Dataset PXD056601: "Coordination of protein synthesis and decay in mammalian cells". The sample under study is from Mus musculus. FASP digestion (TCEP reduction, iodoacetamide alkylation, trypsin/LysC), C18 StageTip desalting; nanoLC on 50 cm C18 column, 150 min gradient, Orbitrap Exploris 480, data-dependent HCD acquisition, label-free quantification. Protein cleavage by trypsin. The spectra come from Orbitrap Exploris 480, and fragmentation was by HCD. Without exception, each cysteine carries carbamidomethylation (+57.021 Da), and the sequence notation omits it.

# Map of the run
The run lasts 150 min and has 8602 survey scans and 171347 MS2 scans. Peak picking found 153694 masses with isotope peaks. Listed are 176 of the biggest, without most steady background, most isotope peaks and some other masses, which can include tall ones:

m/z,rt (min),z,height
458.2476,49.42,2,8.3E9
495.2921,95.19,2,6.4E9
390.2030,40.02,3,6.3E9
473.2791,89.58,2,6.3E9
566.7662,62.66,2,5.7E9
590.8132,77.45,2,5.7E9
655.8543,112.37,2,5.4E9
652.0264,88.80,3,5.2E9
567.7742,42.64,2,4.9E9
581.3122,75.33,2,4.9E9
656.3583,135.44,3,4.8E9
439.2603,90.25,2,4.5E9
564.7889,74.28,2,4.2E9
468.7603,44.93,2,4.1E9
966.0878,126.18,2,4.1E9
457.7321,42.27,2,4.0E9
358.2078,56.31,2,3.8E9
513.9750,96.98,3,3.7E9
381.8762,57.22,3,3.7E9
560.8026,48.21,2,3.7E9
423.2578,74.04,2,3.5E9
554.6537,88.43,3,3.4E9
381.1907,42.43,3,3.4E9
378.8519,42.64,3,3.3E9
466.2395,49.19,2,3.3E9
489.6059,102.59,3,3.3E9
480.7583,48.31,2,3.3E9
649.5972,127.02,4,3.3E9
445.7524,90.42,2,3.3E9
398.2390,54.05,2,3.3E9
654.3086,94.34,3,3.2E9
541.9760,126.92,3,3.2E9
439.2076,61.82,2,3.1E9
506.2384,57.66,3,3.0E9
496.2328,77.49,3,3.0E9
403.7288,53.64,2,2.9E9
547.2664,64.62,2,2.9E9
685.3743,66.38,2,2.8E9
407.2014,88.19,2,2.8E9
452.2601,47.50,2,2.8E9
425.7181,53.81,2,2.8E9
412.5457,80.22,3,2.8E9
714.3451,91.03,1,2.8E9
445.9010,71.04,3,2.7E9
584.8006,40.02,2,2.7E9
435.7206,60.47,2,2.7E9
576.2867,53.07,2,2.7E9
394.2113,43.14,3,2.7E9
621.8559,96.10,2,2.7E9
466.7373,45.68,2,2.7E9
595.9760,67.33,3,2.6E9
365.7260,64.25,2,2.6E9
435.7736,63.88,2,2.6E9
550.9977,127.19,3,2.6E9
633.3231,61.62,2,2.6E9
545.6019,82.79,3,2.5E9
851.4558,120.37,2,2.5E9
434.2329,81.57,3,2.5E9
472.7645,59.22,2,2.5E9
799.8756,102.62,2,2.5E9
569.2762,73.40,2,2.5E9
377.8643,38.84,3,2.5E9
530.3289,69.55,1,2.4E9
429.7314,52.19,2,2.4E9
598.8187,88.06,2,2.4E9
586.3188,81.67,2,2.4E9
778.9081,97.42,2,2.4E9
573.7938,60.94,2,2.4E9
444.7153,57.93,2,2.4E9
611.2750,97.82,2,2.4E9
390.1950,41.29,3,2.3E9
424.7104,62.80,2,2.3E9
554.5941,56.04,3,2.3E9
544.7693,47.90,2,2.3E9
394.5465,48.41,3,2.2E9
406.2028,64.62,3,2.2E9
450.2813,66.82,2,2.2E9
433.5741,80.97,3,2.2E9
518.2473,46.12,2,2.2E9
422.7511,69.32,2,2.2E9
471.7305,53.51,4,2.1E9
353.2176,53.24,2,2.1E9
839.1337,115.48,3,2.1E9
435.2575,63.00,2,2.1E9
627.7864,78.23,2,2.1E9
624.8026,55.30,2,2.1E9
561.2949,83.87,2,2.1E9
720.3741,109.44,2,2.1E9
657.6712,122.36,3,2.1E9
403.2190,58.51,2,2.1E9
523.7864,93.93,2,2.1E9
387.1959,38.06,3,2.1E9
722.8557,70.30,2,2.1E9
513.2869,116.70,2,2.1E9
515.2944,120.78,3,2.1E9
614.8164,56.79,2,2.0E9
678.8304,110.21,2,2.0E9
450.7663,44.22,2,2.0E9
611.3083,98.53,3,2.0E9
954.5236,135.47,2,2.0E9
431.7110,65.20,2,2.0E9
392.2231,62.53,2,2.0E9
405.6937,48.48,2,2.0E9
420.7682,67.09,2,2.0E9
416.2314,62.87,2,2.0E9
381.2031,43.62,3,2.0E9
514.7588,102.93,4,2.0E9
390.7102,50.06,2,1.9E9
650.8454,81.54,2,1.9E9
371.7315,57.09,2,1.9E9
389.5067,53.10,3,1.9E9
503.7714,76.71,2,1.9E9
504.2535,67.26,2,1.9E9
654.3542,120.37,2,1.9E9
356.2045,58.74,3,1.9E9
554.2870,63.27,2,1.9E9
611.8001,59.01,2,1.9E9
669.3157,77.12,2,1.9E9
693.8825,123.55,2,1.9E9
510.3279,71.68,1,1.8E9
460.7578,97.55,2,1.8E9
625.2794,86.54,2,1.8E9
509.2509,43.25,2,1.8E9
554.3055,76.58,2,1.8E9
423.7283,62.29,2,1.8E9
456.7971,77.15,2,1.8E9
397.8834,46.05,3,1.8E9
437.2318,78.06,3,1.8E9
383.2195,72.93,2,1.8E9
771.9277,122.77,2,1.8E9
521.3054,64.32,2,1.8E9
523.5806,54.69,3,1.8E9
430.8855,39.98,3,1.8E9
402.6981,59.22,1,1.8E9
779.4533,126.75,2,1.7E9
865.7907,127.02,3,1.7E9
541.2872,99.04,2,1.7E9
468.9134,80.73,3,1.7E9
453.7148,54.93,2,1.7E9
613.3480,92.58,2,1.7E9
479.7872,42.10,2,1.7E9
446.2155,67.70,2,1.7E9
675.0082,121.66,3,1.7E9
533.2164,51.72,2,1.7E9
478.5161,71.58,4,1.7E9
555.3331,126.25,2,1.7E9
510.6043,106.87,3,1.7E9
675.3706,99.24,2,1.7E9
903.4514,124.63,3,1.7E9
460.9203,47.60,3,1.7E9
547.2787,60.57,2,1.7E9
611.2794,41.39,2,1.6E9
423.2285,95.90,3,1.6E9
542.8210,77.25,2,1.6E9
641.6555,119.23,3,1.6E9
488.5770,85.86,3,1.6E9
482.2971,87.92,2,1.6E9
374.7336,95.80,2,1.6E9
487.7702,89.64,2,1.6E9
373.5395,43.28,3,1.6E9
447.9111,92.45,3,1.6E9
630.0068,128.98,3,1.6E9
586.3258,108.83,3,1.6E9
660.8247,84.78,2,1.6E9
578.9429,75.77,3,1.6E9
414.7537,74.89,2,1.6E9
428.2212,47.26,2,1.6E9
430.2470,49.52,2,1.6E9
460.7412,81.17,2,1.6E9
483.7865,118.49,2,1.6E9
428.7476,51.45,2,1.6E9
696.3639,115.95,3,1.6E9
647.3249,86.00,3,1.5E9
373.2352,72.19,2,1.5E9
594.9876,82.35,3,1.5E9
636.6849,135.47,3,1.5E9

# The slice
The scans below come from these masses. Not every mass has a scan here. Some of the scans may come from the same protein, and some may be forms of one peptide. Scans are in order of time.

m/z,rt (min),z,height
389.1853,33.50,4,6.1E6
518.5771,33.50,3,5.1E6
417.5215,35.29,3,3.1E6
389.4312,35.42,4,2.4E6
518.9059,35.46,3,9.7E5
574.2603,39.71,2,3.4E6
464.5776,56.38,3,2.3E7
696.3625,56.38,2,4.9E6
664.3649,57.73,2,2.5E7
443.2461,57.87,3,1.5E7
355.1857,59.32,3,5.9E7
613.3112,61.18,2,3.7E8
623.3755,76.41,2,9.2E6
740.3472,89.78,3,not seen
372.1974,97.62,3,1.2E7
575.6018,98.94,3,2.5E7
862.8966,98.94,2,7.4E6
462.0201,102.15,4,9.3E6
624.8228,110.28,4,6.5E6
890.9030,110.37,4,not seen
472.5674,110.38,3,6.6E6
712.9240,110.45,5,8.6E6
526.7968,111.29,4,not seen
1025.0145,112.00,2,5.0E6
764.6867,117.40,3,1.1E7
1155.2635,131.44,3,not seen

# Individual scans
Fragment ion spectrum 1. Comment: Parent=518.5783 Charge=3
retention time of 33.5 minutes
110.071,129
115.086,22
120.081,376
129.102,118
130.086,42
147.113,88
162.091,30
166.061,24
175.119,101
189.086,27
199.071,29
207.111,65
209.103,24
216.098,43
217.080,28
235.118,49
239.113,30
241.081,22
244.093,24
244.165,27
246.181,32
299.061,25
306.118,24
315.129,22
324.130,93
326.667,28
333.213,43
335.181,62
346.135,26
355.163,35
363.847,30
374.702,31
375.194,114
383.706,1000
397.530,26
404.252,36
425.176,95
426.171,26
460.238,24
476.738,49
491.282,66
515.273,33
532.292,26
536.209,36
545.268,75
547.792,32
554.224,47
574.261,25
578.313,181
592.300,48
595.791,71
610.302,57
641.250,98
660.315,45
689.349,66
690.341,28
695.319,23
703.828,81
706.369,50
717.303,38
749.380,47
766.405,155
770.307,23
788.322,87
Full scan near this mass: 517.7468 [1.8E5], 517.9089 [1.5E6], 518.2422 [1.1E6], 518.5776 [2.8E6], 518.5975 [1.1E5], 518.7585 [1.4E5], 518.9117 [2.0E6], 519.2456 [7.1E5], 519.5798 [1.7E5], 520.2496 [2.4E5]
Peak identities:
175.12 → y(1)+
532.29 → y(4)+
335.18 → y(5)++
766.41 → y(6)+
383.71 → y(6)++
476.74 → y(8)++
545.27 → y(9)++
595.79 → y(10)++
397.53 → y(10)+++
660.32 → y(11)++
703.83 → y(12)++
788.32 → b(7)+
515.27 → y(4)-NH3+
326.67 → y(5)-NH3++
749.38 → y(6)-NH3+
374.70 → y(6)-H2O++
375.19 → y(6)-NH3++
695.32 → y(12)-NH3++
770.31 → b(7)-H2O+
207.11 → a(2)+
189.09 → int. SE-CO
199.07 → int. SE-H2O
209.10 → int. HA
217.08 → int. SE
235.12 → int. PH
239.11 → int. TH
324.13 → int. HAD
425.18 → int. THAD
110.07 → immonium H
120.08 → immonium F
Candidates, best first: {"FSETHADPHNSRR": "99%"}

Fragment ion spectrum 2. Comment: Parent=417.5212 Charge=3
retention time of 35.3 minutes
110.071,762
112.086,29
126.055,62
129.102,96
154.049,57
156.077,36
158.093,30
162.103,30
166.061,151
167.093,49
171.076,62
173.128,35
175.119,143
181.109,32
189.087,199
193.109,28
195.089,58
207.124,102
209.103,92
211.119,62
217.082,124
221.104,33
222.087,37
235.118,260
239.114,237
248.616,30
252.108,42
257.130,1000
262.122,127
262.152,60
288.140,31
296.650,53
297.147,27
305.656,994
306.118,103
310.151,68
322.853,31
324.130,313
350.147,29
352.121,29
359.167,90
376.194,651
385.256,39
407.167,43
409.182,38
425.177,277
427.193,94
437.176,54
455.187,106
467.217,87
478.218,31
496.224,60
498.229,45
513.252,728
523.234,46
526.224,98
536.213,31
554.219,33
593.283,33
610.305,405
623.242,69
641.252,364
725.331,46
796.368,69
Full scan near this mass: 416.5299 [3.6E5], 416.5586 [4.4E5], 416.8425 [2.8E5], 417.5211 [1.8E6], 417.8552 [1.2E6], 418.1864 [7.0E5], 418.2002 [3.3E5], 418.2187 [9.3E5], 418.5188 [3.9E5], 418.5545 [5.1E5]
Peak identities:
175.12 → y(1)+
262.15 → y(2)+
376.19 → y(3)+
513.25 → y(4)+
257.13 → y(4)++
610.31 → y(5)+
305.66 → y(5)++
725.33 → y(6)+
796.37 → y(7)+
467.22 → y(8)++
217.08 → b(2)+
455.19 → b(4)+
526.22 → b(5)+
641.25 → b(6)+
158.09 → y(1)-NH3+
359.17 → y(3)-NH3+
496.22 → y(4)-NH3+
248.62 → y(4)-NH3++
593.28 → y(5)-NH3+
296.65 → y(5)-H2O++
437.18 → b(4)-H2O+
623.24 → b(6)-H2O+
189.09 → a(2)+
427.19 → a(4)+
498.23 → a(5)+
181.11 → int. HA-CO
207.12 → int. PH-CO
209.10 → int. HA
211.12 → int. TH-CO
221.10 → int. TH-H2O
235.12 → int. PH
239.11 → int. TH
252.11 → int. HN
310.15 → int. THA
324.13 → int. HAD
350.15 → int. DPH
425.18 → int. THAD
110.07 → immonium H
112.09 → immonium R-NH3
Candidates, best first: {"SETHADPHNSR": "99%"}

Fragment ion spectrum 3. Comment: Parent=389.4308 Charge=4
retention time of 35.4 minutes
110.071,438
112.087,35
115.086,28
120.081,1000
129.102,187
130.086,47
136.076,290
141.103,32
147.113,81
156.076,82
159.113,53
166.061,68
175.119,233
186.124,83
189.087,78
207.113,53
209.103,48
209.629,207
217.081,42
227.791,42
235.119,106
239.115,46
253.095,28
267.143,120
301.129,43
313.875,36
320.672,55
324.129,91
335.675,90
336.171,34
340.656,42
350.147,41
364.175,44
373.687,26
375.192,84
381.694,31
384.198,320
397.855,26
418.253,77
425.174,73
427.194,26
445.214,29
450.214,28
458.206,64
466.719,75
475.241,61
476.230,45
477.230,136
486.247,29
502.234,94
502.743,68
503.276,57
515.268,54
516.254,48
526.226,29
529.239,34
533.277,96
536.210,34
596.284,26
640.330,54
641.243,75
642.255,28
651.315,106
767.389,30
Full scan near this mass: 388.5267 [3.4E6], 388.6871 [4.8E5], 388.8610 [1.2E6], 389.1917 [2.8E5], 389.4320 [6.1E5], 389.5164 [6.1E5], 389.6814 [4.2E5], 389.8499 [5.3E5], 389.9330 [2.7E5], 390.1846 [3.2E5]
Against scan 1, the neutral mass is about 0.98 Da heavier. Recurring here: scan 1's y(1)+. Shifted by that mass, divided by the ion's charge: that scan's y(4)+ to 533.28, y(5)++ to 335.68, y(6)+ to 767.39, y(6)++ to 384.20, y(8)++ to 477.23.
Peak identities:
175.12 → y(1)+
418.25 → y(3)+
209.63 → y(3)++
533.28 → y(4)+
267.14 → y(4)++
335.68 → y(5)++
767.39 → y(6)+
384.20 → y(6)++
477.23 → y(8)++
364.18 → y(9)+++
596.28 → y(10)++
397.86 → y(10)+++
515.27 → y(4)-H2O+
516.25 → y(4)-NH3+
375.19 → y(6)-H2O++
207.11 → a(2)+
189.09 → int. SE-CO
209.10 → int. HA
217.08 → int. SE
235.12 → int. PH
239.12 → int. TH
253.10 → int. HN[Deamidated]
324.13 → int. HAD
350.15 → int. DPH
425.17 → int. THAD
110.07 → immonium H
112.09 → immonium R-NH3
120.08 → immonium F
Candidates, best first: {"FSETHADPHN[Deamidated]SRR": "99%"}

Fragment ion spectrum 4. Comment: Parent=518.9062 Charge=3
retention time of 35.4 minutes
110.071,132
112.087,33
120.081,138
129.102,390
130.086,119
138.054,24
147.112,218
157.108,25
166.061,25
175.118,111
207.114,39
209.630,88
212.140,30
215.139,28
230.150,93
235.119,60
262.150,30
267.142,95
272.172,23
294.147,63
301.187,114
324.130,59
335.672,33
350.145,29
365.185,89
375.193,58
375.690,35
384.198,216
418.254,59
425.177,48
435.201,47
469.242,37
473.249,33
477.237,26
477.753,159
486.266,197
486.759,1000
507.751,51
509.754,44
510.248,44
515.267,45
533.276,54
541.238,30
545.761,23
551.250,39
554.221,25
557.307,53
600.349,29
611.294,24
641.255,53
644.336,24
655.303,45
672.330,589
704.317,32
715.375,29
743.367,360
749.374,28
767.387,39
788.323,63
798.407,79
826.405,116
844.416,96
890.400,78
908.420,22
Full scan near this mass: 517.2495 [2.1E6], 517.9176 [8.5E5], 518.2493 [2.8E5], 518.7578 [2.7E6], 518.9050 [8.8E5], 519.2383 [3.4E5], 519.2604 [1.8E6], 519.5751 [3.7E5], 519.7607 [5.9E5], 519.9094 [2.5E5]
Same neutral mass as scan 3, at another charge and at about the same time. Recurring here: scan 3's y(3)+, y(3)++, y(4)+, y(4)++, y(5)++, y(6)+, y(6)++ and y(8)++.
Peak identities:
175.12 → y(1)+
418.25 → y(3)+
209.63 → y(3)++
533.28 → y(4)+
267.14 → y(4)++
335.67 → y(5)++
767.39 → y(6)+
384.20 → y(6)++
477.24 → y(8)++
545.76 → y(9)++
704.32 → y(12)++
788.32 → b(7)+
157.11 → y(1)-H2O+
515.27 → y(4)-H2O+
749.37 → y(6)-H2O+
375.19 → y(6)-H2O++
375.69 → y(6)-NH3++
207.11 → a(2)+
324.13 → int. HAD
350.15 → int. DPH
425.18 → int. THAD
110.07 → immonium H
112.09 → immonium R-NH3
120.08 → immonium F
Candidates, best first: {"FSETHADPHN[Deamidated]SRR": "99%"}

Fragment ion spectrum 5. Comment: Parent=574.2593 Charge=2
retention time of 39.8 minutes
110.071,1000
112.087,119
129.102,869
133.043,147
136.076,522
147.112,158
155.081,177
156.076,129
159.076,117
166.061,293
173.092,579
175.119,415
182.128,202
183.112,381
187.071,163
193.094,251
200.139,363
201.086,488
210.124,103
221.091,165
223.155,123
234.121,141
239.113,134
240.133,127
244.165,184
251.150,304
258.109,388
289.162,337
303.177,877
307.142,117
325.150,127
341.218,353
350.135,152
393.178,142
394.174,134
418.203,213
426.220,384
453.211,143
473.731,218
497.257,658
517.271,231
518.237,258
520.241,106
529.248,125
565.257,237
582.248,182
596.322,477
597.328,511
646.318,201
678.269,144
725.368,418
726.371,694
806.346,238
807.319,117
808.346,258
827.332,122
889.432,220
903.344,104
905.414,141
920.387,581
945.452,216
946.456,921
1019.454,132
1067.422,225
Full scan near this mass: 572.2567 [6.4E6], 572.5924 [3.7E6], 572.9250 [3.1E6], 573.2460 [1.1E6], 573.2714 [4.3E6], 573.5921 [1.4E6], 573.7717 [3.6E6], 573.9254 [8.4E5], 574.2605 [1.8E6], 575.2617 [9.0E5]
Peak identities:
175.12 → y(1)+
303.18 → y(2)+
418.20 → y(3)+
517.27 → y(4)+
646.32 → y(5)+
806.35 → y(6)+
920.39 → y(7)+
1019.45 → y(8)+
210.12 → b(2)-H2O+
325.15 → b(3)-NH3+
827.33 → b(7)-H2O+
200.14 → a(2)+
565.26 → p-H2O++
112.09 → immonium R-NH3
133.04 → immonium C(cam)
Candidates, best first: {"QVNCEVDQR": "99%"}

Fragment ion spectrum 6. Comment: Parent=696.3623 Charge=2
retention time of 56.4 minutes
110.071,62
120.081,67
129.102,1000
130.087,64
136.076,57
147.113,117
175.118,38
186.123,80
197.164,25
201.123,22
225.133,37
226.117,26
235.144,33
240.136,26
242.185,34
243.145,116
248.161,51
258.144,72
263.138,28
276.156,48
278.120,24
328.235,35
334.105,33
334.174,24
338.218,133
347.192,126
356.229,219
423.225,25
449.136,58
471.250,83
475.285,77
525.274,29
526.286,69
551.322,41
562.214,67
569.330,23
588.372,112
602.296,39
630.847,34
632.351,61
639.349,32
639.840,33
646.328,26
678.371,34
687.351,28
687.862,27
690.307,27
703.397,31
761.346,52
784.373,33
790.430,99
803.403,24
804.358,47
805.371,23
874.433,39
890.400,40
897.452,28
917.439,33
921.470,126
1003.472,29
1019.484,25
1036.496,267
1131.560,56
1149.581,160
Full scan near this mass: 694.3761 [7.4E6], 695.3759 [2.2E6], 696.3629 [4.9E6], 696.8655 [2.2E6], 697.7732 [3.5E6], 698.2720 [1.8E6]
Peak identities:
147.11 → y(1)+
276.16 → y(2)+
347.19 → y(3)+
475.29 → y(4)+
588.37 → y(5)+
703.40 → y(6)+
790.43 → y(7)+
921.47 → y(8)+
1036.50 → y(9)+
1149.58 → y(10)+
243.15 → b(3)+
356.23 → b(4)+
471.25 → b(5)+
602.30 → b(6)+
804.36 → b(8)+
917.44 → b(9)+
129.10 → y(1)-H2O+
130.09 → y(1)-NH3+
258.14 → y(2)-H2O+
1131.56 → y(10)-H2O+
225.13 → b(3)-H2O+
226.12 → b(3)-NH3+
338.22 → b(4)-H2O+
328.24 → a(4)+
687.35 → p-H2O++
186.12 → int. GK
242.19 → int. KL
334.11 → int. DMS
449.14 → int. DMSD
Candidates, best first: {"GGKLDMSDLKAEK": "99%"}

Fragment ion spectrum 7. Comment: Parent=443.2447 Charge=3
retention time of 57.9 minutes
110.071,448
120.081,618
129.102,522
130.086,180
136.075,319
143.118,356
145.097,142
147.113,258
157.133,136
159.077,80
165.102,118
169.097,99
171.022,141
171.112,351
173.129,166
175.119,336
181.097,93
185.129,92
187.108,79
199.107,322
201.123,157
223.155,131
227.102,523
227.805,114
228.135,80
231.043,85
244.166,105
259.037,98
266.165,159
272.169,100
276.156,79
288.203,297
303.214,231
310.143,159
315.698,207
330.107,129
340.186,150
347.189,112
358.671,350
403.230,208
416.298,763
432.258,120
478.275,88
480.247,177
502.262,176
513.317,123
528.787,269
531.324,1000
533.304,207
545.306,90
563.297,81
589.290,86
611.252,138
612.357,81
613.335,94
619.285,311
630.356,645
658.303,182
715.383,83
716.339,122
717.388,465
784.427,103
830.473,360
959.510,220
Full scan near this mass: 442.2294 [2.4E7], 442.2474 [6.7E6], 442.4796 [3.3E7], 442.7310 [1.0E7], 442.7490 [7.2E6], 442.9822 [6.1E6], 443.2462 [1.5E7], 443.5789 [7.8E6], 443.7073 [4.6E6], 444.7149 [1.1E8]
Peak identities:
147.11 → y(1)+
303.21 → y(2)+
432.26 → y(3)+
533.30 → y(4)+
630.36 → y(5)+
717.39 → y(6)+
830.47 → y(7)+
959.51 → y(8)+
528.79 → y(9)++
171.11 → b(2)+
129.10 → y(1)-H2O+
130.09 → y(1)-NH3+
613.34 → y(5)-NH3+
480.25 → b(5)-H2O+
143.12 → a(2)+
244.17 → a(3)+
340.19 → int. PEL
Candidates, best first: {"LGTPELSPTERK": "99%"}

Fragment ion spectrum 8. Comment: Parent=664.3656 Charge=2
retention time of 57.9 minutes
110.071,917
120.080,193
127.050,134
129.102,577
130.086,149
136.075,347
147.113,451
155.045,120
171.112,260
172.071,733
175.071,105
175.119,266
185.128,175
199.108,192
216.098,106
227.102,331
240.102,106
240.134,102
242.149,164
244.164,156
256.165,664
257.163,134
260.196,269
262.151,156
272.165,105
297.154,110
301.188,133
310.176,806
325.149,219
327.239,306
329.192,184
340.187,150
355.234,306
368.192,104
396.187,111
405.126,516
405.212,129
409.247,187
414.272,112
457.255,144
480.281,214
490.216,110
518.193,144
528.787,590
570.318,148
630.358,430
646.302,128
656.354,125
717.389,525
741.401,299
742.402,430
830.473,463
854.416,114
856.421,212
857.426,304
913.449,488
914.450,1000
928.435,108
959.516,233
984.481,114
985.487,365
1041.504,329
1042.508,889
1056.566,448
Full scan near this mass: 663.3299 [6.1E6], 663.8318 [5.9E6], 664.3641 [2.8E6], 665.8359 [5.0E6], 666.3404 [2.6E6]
Same neutral mass as scan 7, in a different charge state and at about the same time. Shared peaks include scan 7's b(2)+, y(1)+, y(5)+, y(6)+, y(7)+, y(8)+ and y(9)++.
Peak identities:
147.11 → y(1)+
630.36 → y(5)+
717.39 → y(6)+
830.47 → y(7)+
959.52 → y(8)+
1056.57 → y(9)+
528.79 → y(9)++
171.11 → b(2)+
129.10 → y(1)-H2O+
130.09 → y(1)-NH3+
244.16 → a(3)+
340.19 → int. PEL
Candidates, best first: {"LGTPELSPTERK": "99%"}
Another precursor seems to contribute: GGGLGQGVQGDAGPR/2 at m/z 663.33, with b(3)+ 172.07, y(1)+ 175.12, y(3)+ 329.19, y(9)+ 856.42, y(10)+ 984.48, y(11)+ 1041.50

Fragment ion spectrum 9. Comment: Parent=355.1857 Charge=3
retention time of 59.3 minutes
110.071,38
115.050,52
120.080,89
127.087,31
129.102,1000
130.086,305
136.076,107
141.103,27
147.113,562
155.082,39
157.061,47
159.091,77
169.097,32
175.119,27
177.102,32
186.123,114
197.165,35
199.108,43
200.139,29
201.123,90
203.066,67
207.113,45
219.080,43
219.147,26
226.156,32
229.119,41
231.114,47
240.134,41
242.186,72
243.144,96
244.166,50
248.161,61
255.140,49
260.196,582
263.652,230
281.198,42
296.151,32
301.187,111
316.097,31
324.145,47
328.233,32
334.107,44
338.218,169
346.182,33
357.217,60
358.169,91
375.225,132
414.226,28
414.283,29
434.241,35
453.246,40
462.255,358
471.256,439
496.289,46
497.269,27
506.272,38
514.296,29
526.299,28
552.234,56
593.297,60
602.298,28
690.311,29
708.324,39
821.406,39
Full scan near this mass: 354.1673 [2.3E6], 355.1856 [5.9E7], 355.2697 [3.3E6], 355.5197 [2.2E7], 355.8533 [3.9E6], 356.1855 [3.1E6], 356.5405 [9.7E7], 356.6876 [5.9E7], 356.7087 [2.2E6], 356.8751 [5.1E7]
Against scan 6, the neutral mass is about 328.17 Da lighter. Recurring here: that scan's b(3)+, b(5)+, b(6)+ and y(1)+. Moved by the same mass: that scan's y(5)+ to 260.20 (y(2)+ here), y(6)+ to 375.23 (y(3)+ here), y(7)+ to 462.26 (y(4)+ here), y(8)+ to 593.30 (y(5)+ here), y(9)+ to 708.32 (y(6)+ here).
Peak identities:
147.11 → y(1)+
260.20 → y(2)+
375.23 → y(3)+
462.26 → y(4)+
593.30 → y(5)+
708.32 → y(6)+
821.41 → y(7)+
115.05 → b(2)+
243.14 → b(3)+
471.26 → b(5)+
602.30 → b(6)+
129.10 → y(1)-H2O+
130.09 → y(1)-NH3+
242.19 → y(2)-H2O+
357.22 → y(3)-H2O+
690.31 → y(6)-H2O+
338.22 → b(4)-H2O+
453.25 → b(5)-H2O+
186.12 → int. GK
201.12 → int. LD-CO
203.07 → int. SD
219.08 → int. MS
229.12 → int. LD
316.10 → int. DMS-H2O
334.11 → int. DMS
Candidates, best first: {"GGKLDMSDLK": "99%"}

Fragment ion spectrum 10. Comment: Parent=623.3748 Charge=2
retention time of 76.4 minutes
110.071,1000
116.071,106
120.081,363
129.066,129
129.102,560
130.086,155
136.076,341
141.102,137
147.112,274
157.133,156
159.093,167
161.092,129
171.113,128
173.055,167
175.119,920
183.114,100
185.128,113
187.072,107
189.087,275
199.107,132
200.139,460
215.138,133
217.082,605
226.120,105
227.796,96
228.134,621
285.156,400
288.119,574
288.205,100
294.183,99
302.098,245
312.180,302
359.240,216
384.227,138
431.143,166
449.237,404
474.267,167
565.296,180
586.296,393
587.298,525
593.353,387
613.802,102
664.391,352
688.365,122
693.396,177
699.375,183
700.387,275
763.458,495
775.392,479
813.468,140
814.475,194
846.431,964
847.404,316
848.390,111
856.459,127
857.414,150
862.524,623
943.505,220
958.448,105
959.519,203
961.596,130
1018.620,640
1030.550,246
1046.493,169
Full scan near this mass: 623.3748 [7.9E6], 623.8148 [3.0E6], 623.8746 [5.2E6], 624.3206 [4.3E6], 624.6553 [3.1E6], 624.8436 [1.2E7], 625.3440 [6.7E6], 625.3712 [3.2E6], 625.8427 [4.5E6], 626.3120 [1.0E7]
Peak identities:
175.12 → y(1)+
288.21 → y(2)+
359.24 → y(3)+
593.35 → y(5)+
664.39 → y(6)+
763.46 → y(7)+
862.52 → y(8)+
961.60 → y(9)+
1018.62 → y(10)+
228.13 → b(2)+
285.16 → b(3)+
384.23 → b(4)+
200.14 → a(2)+
110.07 → immonium H
Candidates, best first: {"NLGVVVAPHALR": "99%"}

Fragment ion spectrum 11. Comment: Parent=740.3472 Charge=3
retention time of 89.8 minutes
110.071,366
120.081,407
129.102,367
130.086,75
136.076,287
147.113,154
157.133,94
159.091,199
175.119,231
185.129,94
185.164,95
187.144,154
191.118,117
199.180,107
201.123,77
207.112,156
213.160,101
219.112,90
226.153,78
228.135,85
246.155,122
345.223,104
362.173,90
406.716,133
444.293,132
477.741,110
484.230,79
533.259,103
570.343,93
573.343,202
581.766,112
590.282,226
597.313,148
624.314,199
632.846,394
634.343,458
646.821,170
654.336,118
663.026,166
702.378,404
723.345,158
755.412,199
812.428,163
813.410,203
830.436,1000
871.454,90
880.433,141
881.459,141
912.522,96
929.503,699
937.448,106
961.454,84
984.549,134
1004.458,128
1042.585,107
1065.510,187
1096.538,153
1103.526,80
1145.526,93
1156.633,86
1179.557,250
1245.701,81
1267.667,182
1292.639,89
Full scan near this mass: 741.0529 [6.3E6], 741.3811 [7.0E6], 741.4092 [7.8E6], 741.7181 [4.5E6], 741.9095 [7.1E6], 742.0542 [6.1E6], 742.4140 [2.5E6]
Peak identities:
147.11 → y(1)+
755.41 → y(6)+
1096.54 → y(9)+
723.35 → b(6)+
362.17 → b(6)++
129.10 → y(1)-H2O+
130.09 → y(1)-NH3+
1292.64 → y(11)-H2O+
646.82 → y(11)-H2O++
110.07 → immonium H
120.08 → immonium F
136.08 → immonium Y
159.09 → immonium W
Candidates, best first: {"HMFHVAWVDPEDPYKGYK": "60%"}
Another precursor seems to contribute: FAGAHLGPEGQNLVQEEVVAR/3 at m/z 741.05, with y(1)+ 175.12, b(2)+ 219.11, y(2)+ 246.16, y(3)+ 345.22, y(4)+ 444.29, b(5)+ 484.23, b(6)+ 597.31, b(7)+ 654.34, y(6)+ 702.38, y(7)+ 830.44, b(9)+ 880.43, y(8)+ 929.50, b(11)+ 1065.51, y(10)+ 1156.63, b(12)+ 1179.56

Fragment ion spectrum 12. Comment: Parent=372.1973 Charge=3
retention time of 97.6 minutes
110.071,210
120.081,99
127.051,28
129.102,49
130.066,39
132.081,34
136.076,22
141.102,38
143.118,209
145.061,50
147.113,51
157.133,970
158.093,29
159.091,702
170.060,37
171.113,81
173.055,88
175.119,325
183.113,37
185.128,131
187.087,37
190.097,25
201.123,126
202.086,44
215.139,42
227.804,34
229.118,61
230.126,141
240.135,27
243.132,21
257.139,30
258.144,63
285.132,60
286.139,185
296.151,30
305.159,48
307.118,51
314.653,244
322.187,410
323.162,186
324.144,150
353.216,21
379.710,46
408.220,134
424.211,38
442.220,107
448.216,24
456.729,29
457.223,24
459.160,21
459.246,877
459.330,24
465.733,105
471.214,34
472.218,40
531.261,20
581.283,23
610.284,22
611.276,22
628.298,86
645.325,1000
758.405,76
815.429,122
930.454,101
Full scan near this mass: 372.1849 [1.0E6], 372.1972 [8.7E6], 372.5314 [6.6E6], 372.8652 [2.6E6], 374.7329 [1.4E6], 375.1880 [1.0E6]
Peak identities:
175.12 → y(1)+
322.19 → y(2)+
459.25 → y(3)+
230.13 → y(3)++
645.33 → y(4)+
758.41 → y(5)+
379.71 → y(5)++
815.43 → y(6)+
408.22 → y(6)++
930.45 → y(7)+
465.73 → y(7)++
185.13 → b(2)+
158.09 → y(1)-NH3+
305.16 → y(2)-NH3+
442.22 → y(3)-NH3+
628.30 → y(4)-NH3+
314.65 → y(4)-NH3++
456.73 → y(7)-H2O++
457.22 → y(7)-NH3++
157.13 → a(2)+
143.12 → int. GL-CO
145.06 → int. DG-CO
171.11 → int. GL
173.06 → int. DG
201.12 → int. LD-CO
229.12 → int. LD
257.14 → int. HF-CO
285.13 → int. HF
286.14 → int. LDG
296.15 → int. WH-CO
324.14 → int. WH
471.21 → int. WHF
472.22 → int. DGLW
110.07 → immonium H
120.08 → immonium F
159.09 → immonium W
Candidates, best first: {"ALDGLWHFR": "99%"}

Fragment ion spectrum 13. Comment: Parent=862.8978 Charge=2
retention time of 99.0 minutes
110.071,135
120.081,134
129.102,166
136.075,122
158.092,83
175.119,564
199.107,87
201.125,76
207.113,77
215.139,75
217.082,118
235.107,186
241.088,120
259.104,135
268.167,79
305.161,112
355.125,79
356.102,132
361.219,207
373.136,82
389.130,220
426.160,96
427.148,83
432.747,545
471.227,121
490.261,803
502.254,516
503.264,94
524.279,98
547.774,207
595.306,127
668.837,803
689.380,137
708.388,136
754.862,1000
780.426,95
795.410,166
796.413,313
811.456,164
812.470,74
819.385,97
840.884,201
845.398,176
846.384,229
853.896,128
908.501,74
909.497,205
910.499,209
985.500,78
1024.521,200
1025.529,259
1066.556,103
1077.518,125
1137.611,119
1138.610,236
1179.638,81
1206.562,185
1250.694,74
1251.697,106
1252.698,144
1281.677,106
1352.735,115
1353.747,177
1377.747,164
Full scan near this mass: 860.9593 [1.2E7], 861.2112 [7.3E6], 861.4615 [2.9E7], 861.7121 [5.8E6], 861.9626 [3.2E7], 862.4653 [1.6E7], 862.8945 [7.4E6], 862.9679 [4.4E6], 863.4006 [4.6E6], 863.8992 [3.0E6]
Peak identities:
175.12 → y(1)+
595.31 → y(5)+
708.39 → y(6)+
432.75 → y(7)++
490.26 → y(8)++
547.77 → y(9)++
668.84 → y(11)++
754.86 → y(13)++
217.08 → b(2)+
389.13 → b(4)+
158.09 → y(1)-NH3+
305.16 → y(2)-NH3+
1077.52 → y(9)-NH3+
1206.56 → y(10)-NH3+
853.90 → p-H2O++
120.08 → immonium F
Candidates, best first: {"TDGDIEDDRLAAMFR": "99%"}

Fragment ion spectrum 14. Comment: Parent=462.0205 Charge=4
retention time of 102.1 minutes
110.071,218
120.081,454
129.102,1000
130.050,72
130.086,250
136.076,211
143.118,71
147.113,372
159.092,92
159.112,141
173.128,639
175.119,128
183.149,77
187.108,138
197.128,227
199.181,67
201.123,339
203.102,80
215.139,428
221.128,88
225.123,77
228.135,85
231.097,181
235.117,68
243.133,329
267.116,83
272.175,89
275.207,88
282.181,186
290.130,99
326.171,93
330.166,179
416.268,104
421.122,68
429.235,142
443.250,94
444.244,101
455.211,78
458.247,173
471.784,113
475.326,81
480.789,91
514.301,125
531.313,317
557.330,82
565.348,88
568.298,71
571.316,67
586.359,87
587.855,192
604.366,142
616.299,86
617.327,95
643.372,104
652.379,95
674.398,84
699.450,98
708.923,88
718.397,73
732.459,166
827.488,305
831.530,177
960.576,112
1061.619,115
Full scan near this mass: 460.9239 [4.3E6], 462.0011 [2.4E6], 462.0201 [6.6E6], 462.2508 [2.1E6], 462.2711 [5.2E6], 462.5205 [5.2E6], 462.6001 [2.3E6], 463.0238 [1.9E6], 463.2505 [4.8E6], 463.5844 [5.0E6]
Peak identities:
147.11 → y(1)+
275.21 → y(2)+
475.33 → y(4)+
159.11 → y(4)+++
604.37 → y(5)+
732.46 → y(6)+
831.53 → y(7)+
416.27 → y(7)++
960.58 → y(8)+
480.79 → y(8)++
1061.62 → y(9)+
531.31 → y(9)++
587.86 → y(10)++
652.38 → y(11)++
708.92 → y(12)++
187.11 → b(2)+
429.24 → b(4)+
129.10 → y(1)-H2O+
130.09 → y(1)-NH3+
586.36 → y(5)-H2O+
471.78 → y(8)-H2O++
643.37 → y(11)-H2O++
282.18 → b(3)-H2O+
330.17 → int. SLE
443.25 → int. SLEL
444.24 → int. VKES
Candidates, best first: {"VSLELELTEVKESLKK": "99%"}

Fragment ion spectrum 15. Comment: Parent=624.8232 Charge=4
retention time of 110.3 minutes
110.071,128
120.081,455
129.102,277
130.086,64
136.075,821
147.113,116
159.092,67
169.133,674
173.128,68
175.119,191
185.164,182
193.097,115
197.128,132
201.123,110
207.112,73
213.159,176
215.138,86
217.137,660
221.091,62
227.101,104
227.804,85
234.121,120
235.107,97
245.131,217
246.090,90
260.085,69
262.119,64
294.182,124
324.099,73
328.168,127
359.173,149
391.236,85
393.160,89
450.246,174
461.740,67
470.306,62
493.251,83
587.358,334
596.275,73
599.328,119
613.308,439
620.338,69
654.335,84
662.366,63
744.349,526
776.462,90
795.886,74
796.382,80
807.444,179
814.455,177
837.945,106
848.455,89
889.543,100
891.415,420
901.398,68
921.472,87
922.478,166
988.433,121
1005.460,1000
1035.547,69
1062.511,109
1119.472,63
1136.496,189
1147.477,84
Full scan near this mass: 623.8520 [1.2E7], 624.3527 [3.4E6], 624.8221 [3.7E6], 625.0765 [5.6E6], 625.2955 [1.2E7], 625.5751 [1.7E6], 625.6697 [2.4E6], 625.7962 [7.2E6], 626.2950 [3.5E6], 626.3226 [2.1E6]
Peak identities:
147.11 → y(1)+
391.24 → y(3)+
587.36 → y(5)+
294.18 → y(5)++
807.44 → y(7)+
1035.55 → y(9)+
221.09 → b(2)+
1062.51 → b(10)+
795.89 → b(15)++
129.10 → y(1)-H2O+
130.09 → y(1)-NH3+
193.10 → a(2)+
136.08 → immonium Y
796.38 → b(15)++ isotope
Candidates, best first: {"GYVKDVDDGLKAAEEVGYPVMIK": "90%"}
Another precursor seems to contribute: LMNFMYFQR/2 at m/z 625.30, with y(1)+ 175.12, b(2)+ 245.13, b(3)+ 359.17, y(3)+ 450.25, y(4)+ 613.31, y(5)+ 744.35, y(6)+ 891.42, y(7)+ 1005.46, y(8)+ 1136.50

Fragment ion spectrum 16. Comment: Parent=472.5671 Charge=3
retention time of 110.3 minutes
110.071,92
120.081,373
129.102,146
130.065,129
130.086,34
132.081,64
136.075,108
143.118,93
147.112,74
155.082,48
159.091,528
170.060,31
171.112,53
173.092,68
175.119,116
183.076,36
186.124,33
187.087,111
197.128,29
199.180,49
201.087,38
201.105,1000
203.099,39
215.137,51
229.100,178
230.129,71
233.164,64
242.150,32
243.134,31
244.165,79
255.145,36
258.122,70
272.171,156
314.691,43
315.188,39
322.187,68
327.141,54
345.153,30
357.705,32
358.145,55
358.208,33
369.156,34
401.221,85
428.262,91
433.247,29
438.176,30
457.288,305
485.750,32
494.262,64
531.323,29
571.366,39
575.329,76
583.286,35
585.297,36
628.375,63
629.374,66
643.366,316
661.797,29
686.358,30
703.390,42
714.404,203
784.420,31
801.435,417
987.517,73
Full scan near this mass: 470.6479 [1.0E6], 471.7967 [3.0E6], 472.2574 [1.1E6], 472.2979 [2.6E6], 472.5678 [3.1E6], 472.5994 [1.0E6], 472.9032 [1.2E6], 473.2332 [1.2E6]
Peak identities: no ion series assigned
Candidates, best first: unknown

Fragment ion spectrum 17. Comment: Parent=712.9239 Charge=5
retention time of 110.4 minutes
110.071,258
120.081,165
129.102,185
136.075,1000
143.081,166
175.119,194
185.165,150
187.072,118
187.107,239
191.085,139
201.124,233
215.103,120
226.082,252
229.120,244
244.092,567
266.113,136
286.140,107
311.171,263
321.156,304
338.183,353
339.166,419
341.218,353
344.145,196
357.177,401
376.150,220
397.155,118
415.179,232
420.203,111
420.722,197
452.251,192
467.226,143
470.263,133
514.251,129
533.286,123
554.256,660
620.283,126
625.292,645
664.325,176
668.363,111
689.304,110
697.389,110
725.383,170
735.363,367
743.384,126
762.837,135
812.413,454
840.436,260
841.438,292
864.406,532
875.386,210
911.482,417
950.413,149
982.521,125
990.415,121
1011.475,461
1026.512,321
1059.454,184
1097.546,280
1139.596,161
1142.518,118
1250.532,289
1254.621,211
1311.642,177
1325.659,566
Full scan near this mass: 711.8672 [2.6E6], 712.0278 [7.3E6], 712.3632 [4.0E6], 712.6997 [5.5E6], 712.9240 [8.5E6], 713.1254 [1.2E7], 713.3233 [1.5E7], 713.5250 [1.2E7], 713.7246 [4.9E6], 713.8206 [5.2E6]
Peak identities:
175.12 → y(1)+
338.18 → y(2)+
467.23 → y(3)+
554.26 → y(4)+
625.29 → y(5)+
875.39 → y(7)+
990.42 → y(8)+
1250.53 → y(10)+
244.09 → b(2)+
357.18 → b(3)+
470.26 → b(4)+
321.16 → y(2)-NH3+
226.08 → b(2)-H2O+
339.17 → b(3)-H2O+
452.25 → b(4)-H2O+
286.14 → int. VGE
341.22 → int. NIL
376.15 → int. PYD
110.07 → immonium H
120.08 → immonium F
136.08 → immonium Y
Candidates, best first: {"ENILVSMGAVGEGFHNYHHAFPYDYSASEYR": "90%"}

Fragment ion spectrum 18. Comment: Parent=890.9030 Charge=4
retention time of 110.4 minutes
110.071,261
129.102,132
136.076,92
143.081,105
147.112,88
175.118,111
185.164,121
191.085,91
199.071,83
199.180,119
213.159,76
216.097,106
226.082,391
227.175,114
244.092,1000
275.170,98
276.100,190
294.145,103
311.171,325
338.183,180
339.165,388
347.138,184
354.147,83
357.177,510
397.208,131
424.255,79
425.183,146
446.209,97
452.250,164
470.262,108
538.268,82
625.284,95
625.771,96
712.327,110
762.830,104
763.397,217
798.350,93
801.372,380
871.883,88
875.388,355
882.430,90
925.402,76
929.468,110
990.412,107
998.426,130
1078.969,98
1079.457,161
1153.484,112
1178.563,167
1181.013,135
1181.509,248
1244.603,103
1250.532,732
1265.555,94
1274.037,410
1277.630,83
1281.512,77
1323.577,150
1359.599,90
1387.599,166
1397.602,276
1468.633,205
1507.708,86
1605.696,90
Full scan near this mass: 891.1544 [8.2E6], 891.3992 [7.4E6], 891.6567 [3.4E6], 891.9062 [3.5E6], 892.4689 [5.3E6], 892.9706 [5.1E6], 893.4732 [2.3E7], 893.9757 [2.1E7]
The same neutral mass as scan 17, at another charge and at about the same time. The peaks in common include scan 17's b(3)+, b(4)+, y(1)+, y(2)+, y(5)+, y(7)+, y(8)+ and y(10)+.
Peak identities:
175.12 → y(1)+
338.18 → y(2)+
625.28 → y(5)+
712.33 → y(6)+
875.39 → y(7)+
990.41 → y(8)+
1153.48 → y(9)+
1250.53 → y(10)+
625.77 → y(10)++
1397.60 → y(11)+
1468.63 → y(12)+
1605.70 → y(13)+
871.88 → y(14)++
1078.97 → y(17)++
1181.01 → y(19)++
1274.04 → y(21)++
1323.58 → y(22)++
1387.60 → y(24)++
925.40 → y(24)+++
244.09 → b(2)+
357.18 → b(3)+
470.26 → b(4)+
226.08 → b(2)-H2O+
339.17 → b(3)-H2O+
452.25 → b(4)-H2O+
216.10 → a(2)+
185.16 → int. LV-CO
199.18 → int. IL-CO
213.16 → int. LV
227.18 → int. IL
276.10 → int. SMG
347.14 → int. SMGA
110.07 → immonium H
136.08 → immonium Y
1181.51 → y(19)++ isotope
Candidates, best first: {"ENILVSMGAVGEGFHNYHHAFPYDYSASEYR": "99%"}

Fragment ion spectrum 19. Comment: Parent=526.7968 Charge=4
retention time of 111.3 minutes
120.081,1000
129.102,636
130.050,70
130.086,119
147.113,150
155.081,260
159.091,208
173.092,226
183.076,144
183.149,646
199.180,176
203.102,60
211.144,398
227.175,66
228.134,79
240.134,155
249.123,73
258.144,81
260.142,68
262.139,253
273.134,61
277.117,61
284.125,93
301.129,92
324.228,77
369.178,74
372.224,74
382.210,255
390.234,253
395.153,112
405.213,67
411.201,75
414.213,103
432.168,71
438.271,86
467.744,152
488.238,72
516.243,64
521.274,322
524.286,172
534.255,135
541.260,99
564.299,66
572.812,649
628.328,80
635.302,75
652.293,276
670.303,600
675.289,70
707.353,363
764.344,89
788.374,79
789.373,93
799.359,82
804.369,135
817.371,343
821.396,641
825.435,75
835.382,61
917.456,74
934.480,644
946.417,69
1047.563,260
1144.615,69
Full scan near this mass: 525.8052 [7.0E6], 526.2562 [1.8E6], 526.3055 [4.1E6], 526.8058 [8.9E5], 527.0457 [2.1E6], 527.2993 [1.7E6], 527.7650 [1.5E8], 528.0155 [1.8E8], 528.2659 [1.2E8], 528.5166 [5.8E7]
Peak identities: no ion series assigned
Candidates, best first: no confident match
A peptide near this m/z would explain some peaks: EATEKEFEPLLNWMKDK/4 at m/z 527.76, with y(1)+ 147.11, y(2)+ 262.14, y(3)+ 390.23, y(4)+ 521.27, y(5)+ 707.35, y(6)+ 821.40, b(7)+ 835.38, y(7)+ 934.48, y(8)+ 1047.56, y(9)+ 1144.62

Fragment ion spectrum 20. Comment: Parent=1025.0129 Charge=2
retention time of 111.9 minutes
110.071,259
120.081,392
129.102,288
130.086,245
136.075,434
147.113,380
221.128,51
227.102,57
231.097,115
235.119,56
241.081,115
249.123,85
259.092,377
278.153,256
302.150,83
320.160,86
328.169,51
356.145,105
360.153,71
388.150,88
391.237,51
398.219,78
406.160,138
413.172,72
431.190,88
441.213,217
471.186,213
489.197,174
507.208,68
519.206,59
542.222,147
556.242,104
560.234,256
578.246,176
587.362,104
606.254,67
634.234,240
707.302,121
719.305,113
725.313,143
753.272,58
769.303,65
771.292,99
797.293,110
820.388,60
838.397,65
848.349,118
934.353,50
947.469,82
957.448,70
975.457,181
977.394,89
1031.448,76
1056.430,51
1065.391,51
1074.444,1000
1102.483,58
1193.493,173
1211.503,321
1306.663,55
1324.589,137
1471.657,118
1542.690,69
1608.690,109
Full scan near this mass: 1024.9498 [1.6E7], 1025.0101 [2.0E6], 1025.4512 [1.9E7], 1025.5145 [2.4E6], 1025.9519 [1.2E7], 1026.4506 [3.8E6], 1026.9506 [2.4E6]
Compared with scan 15, the neutral mass is about 447.25 Da lighter. Recurring here: that scan's y(1)+, y(3)+ and y(5)+.
Peak identities:
147.11 → y(1)+
391.24 → y(3)+
587.36 → y(5)+
1306.66 → y(12)+
129.10 → y(1)-H2O+
130.09 → y(1)-NH3+
1542.69 → b(15)-NH3+
136.08 → immonium Y
Candidates, best first: {"DVDDGLKAAEEVGYPVMIK": "60%"}
Another precursor seems to contribute: EEFTAFLHPEEYDYMK/2 at m/z 1024.95, with b(2)+ 259.09, y(2)+ 278.15, b(3)+ 406.16, b(4)+ 507.21, y(4)+ 556.24, b(5)+ 578.25, y(5)+ 719.31, b(6)+ 725.31, b(7)+ 838.40, y(6)+ 848.35, b(8)+ 975.46, y(7)+ 977.39, y(8)+ 1074.44, y(9)+ 1211.50, y(10)+ 1324.59, y(11)+ 1471.66, b(13)+ 1608.69

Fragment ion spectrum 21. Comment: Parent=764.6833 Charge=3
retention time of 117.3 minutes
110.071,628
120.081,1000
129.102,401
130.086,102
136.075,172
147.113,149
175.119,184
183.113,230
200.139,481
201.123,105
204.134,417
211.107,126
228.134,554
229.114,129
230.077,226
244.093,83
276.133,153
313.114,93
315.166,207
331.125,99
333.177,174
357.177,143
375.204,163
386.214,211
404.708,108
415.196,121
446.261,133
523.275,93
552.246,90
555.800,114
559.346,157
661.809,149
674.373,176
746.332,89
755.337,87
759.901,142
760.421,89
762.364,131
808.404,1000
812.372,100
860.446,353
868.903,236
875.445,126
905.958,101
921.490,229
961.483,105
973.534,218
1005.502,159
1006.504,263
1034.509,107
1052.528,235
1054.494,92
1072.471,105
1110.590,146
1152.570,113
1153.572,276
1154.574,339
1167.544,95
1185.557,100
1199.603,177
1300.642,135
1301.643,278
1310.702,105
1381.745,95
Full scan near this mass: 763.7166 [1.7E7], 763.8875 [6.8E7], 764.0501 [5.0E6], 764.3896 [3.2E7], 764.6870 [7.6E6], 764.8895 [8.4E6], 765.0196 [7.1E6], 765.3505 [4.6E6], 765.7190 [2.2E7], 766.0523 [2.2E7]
Peak identities:
175.12 → y(1)+
386.21 → y(3)+
523.28 → y(4)+
808.40 → y(7)+
404.71 → y(7)++
921.49 → y(8)+
1052.53 → y(9)+
1199.60 → y(10)+
230.08 → b(2)+
331.13 → b(3)+
1034.51 → y(9)-H2O+
313.11 → b(3)-H2O+
552.25 → int. EFQF
110.07 → immonium H
120.08 → immonium F
Candidates, best first: {"DNTCVVEFQFMLPTSHPNR": "90%"}

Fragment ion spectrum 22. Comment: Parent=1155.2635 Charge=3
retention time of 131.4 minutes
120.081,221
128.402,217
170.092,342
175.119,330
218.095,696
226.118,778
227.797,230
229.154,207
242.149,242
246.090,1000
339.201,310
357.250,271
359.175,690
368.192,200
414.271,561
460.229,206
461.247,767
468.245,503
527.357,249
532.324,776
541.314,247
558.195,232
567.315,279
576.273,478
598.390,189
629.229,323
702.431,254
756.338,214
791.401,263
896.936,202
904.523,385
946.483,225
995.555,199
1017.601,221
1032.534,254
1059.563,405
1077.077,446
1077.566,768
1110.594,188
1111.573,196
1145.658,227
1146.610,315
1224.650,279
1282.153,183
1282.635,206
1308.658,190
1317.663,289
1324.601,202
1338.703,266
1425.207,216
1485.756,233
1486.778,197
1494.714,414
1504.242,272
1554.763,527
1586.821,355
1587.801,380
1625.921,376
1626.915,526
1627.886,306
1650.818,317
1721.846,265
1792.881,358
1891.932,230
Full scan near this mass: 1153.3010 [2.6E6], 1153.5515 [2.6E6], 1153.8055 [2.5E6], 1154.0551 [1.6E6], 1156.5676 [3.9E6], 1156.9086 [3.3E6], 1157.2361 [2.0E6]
Peak identities:
175.12 → y(1)+
532.32 → y(4)+
702.43 → y(6)+
1017.60 → y(9)+
1145.66 → y(10)+
1625.92 → y(15)+
242.15 → b(2)+
1324.60 → b(11)+
120.08 → immonium F
1626.92 → y(15)+ isotope
Candidates, best first: {"LQVEHPCTEMVADVNLPAAQLQIAMGIPLFR via the M+2 peak": "85%", "LQVEHPCTEMVADVN[Deamidated]LPAAQLQIAMGIPLFR via the M+1 peak": "5%"}

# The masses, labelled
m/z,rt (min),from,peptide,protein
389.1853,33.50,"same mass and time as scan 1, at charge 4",FSETHADPHNSRR,Scd2 (or a close relative)
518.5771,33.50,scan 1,FSETHADPHNSRR,Scd2 (or a close relative)
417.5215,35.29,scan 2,SETHADPHNSR,Scd2 (or a close relative)
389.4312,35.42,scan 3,FSETHADPHN[Deamidated]SRR,Scd2 (or a close relative)
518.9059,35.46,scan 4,FSETHADPHN[Deamidated]SRR,Scd2 (or a close relative)
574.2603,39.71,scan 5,QVNCEVDQR,Acaca
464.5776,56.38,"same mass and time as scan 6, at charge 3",GGKLDMSDLKAEK,Scd2 (or a close relative)
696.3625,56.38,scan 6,GGKLDMSDLKAEK,Scd2 (or a close relative)
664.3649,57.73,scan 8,LGTPELSPTERK,Acaca
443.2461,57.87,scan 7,LGTPELSPTERK,Acaca
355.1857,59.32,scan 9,GGKLDMSDLK,Scd2 (or a close relative)
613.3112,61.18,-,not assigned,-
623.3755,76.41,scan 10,NLGVVVAPHALR,Mrpl9
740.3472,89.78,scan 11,HMFHVAWVDPEDPYKGYK (uncertain),"Acaca, if the peptide is right"
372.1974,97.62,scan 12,ALDGLWHFR,Gusb
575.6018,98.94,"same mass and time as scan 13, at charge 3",TDGDIEDDRLAAMFR,Acaca
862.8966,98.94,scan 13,TDGDIEDDRLAAMFR,Acaca
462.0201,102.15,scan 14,VSLELELTEVKESLKK,Afap1
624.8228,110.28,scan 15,GYVKDVDDGLKAAEEVGYPVMIK,Acaca
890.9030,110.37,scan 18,ENILVSMGAVGEGFHNYHHAFPYDYSASEYR,Scd2
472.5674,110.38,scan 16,not assigned,-
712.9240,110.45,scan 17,ENILVSMGAVGEGFHNYHHAFPYDYSASEYR,Scd2
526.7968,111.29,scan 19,not assigned,-
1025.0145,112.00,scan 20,DVDDGLKAAEEVGYPVMIK (uncertain),"Acaca, if the peptide is right"
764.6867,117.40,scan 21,DNTCVVEFQFMLPTSHPNR,Acaca
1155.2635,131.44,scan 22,LQVEHPCTEMVADVNLPAAQLQIAMGIPLFR via the M+2 peak,Acaca

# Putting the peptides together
- Scans 1, 2, 3, 4, 6, 9, 17 and 18: 5 peptides of Stearoyl-CoA desaturase 2 (Scd2, P13011). These scans cover residues 162-174, 196-208 and 283-313 of its 358 residues. 4 of the peptides could also come from a close relative.
- Scans 5, 7, 8, 13, 15, 21 and 22: 6 peptides of Acetyl-CoA carboxylase 1 (Acaca, Q5SWU9). These scans cover residues 288-310, 441-471, 1172-1190, 1294-1308, 1338-1346 and 2150-2161 of its 2345 residues. Scans 11 and 20 may belong here too.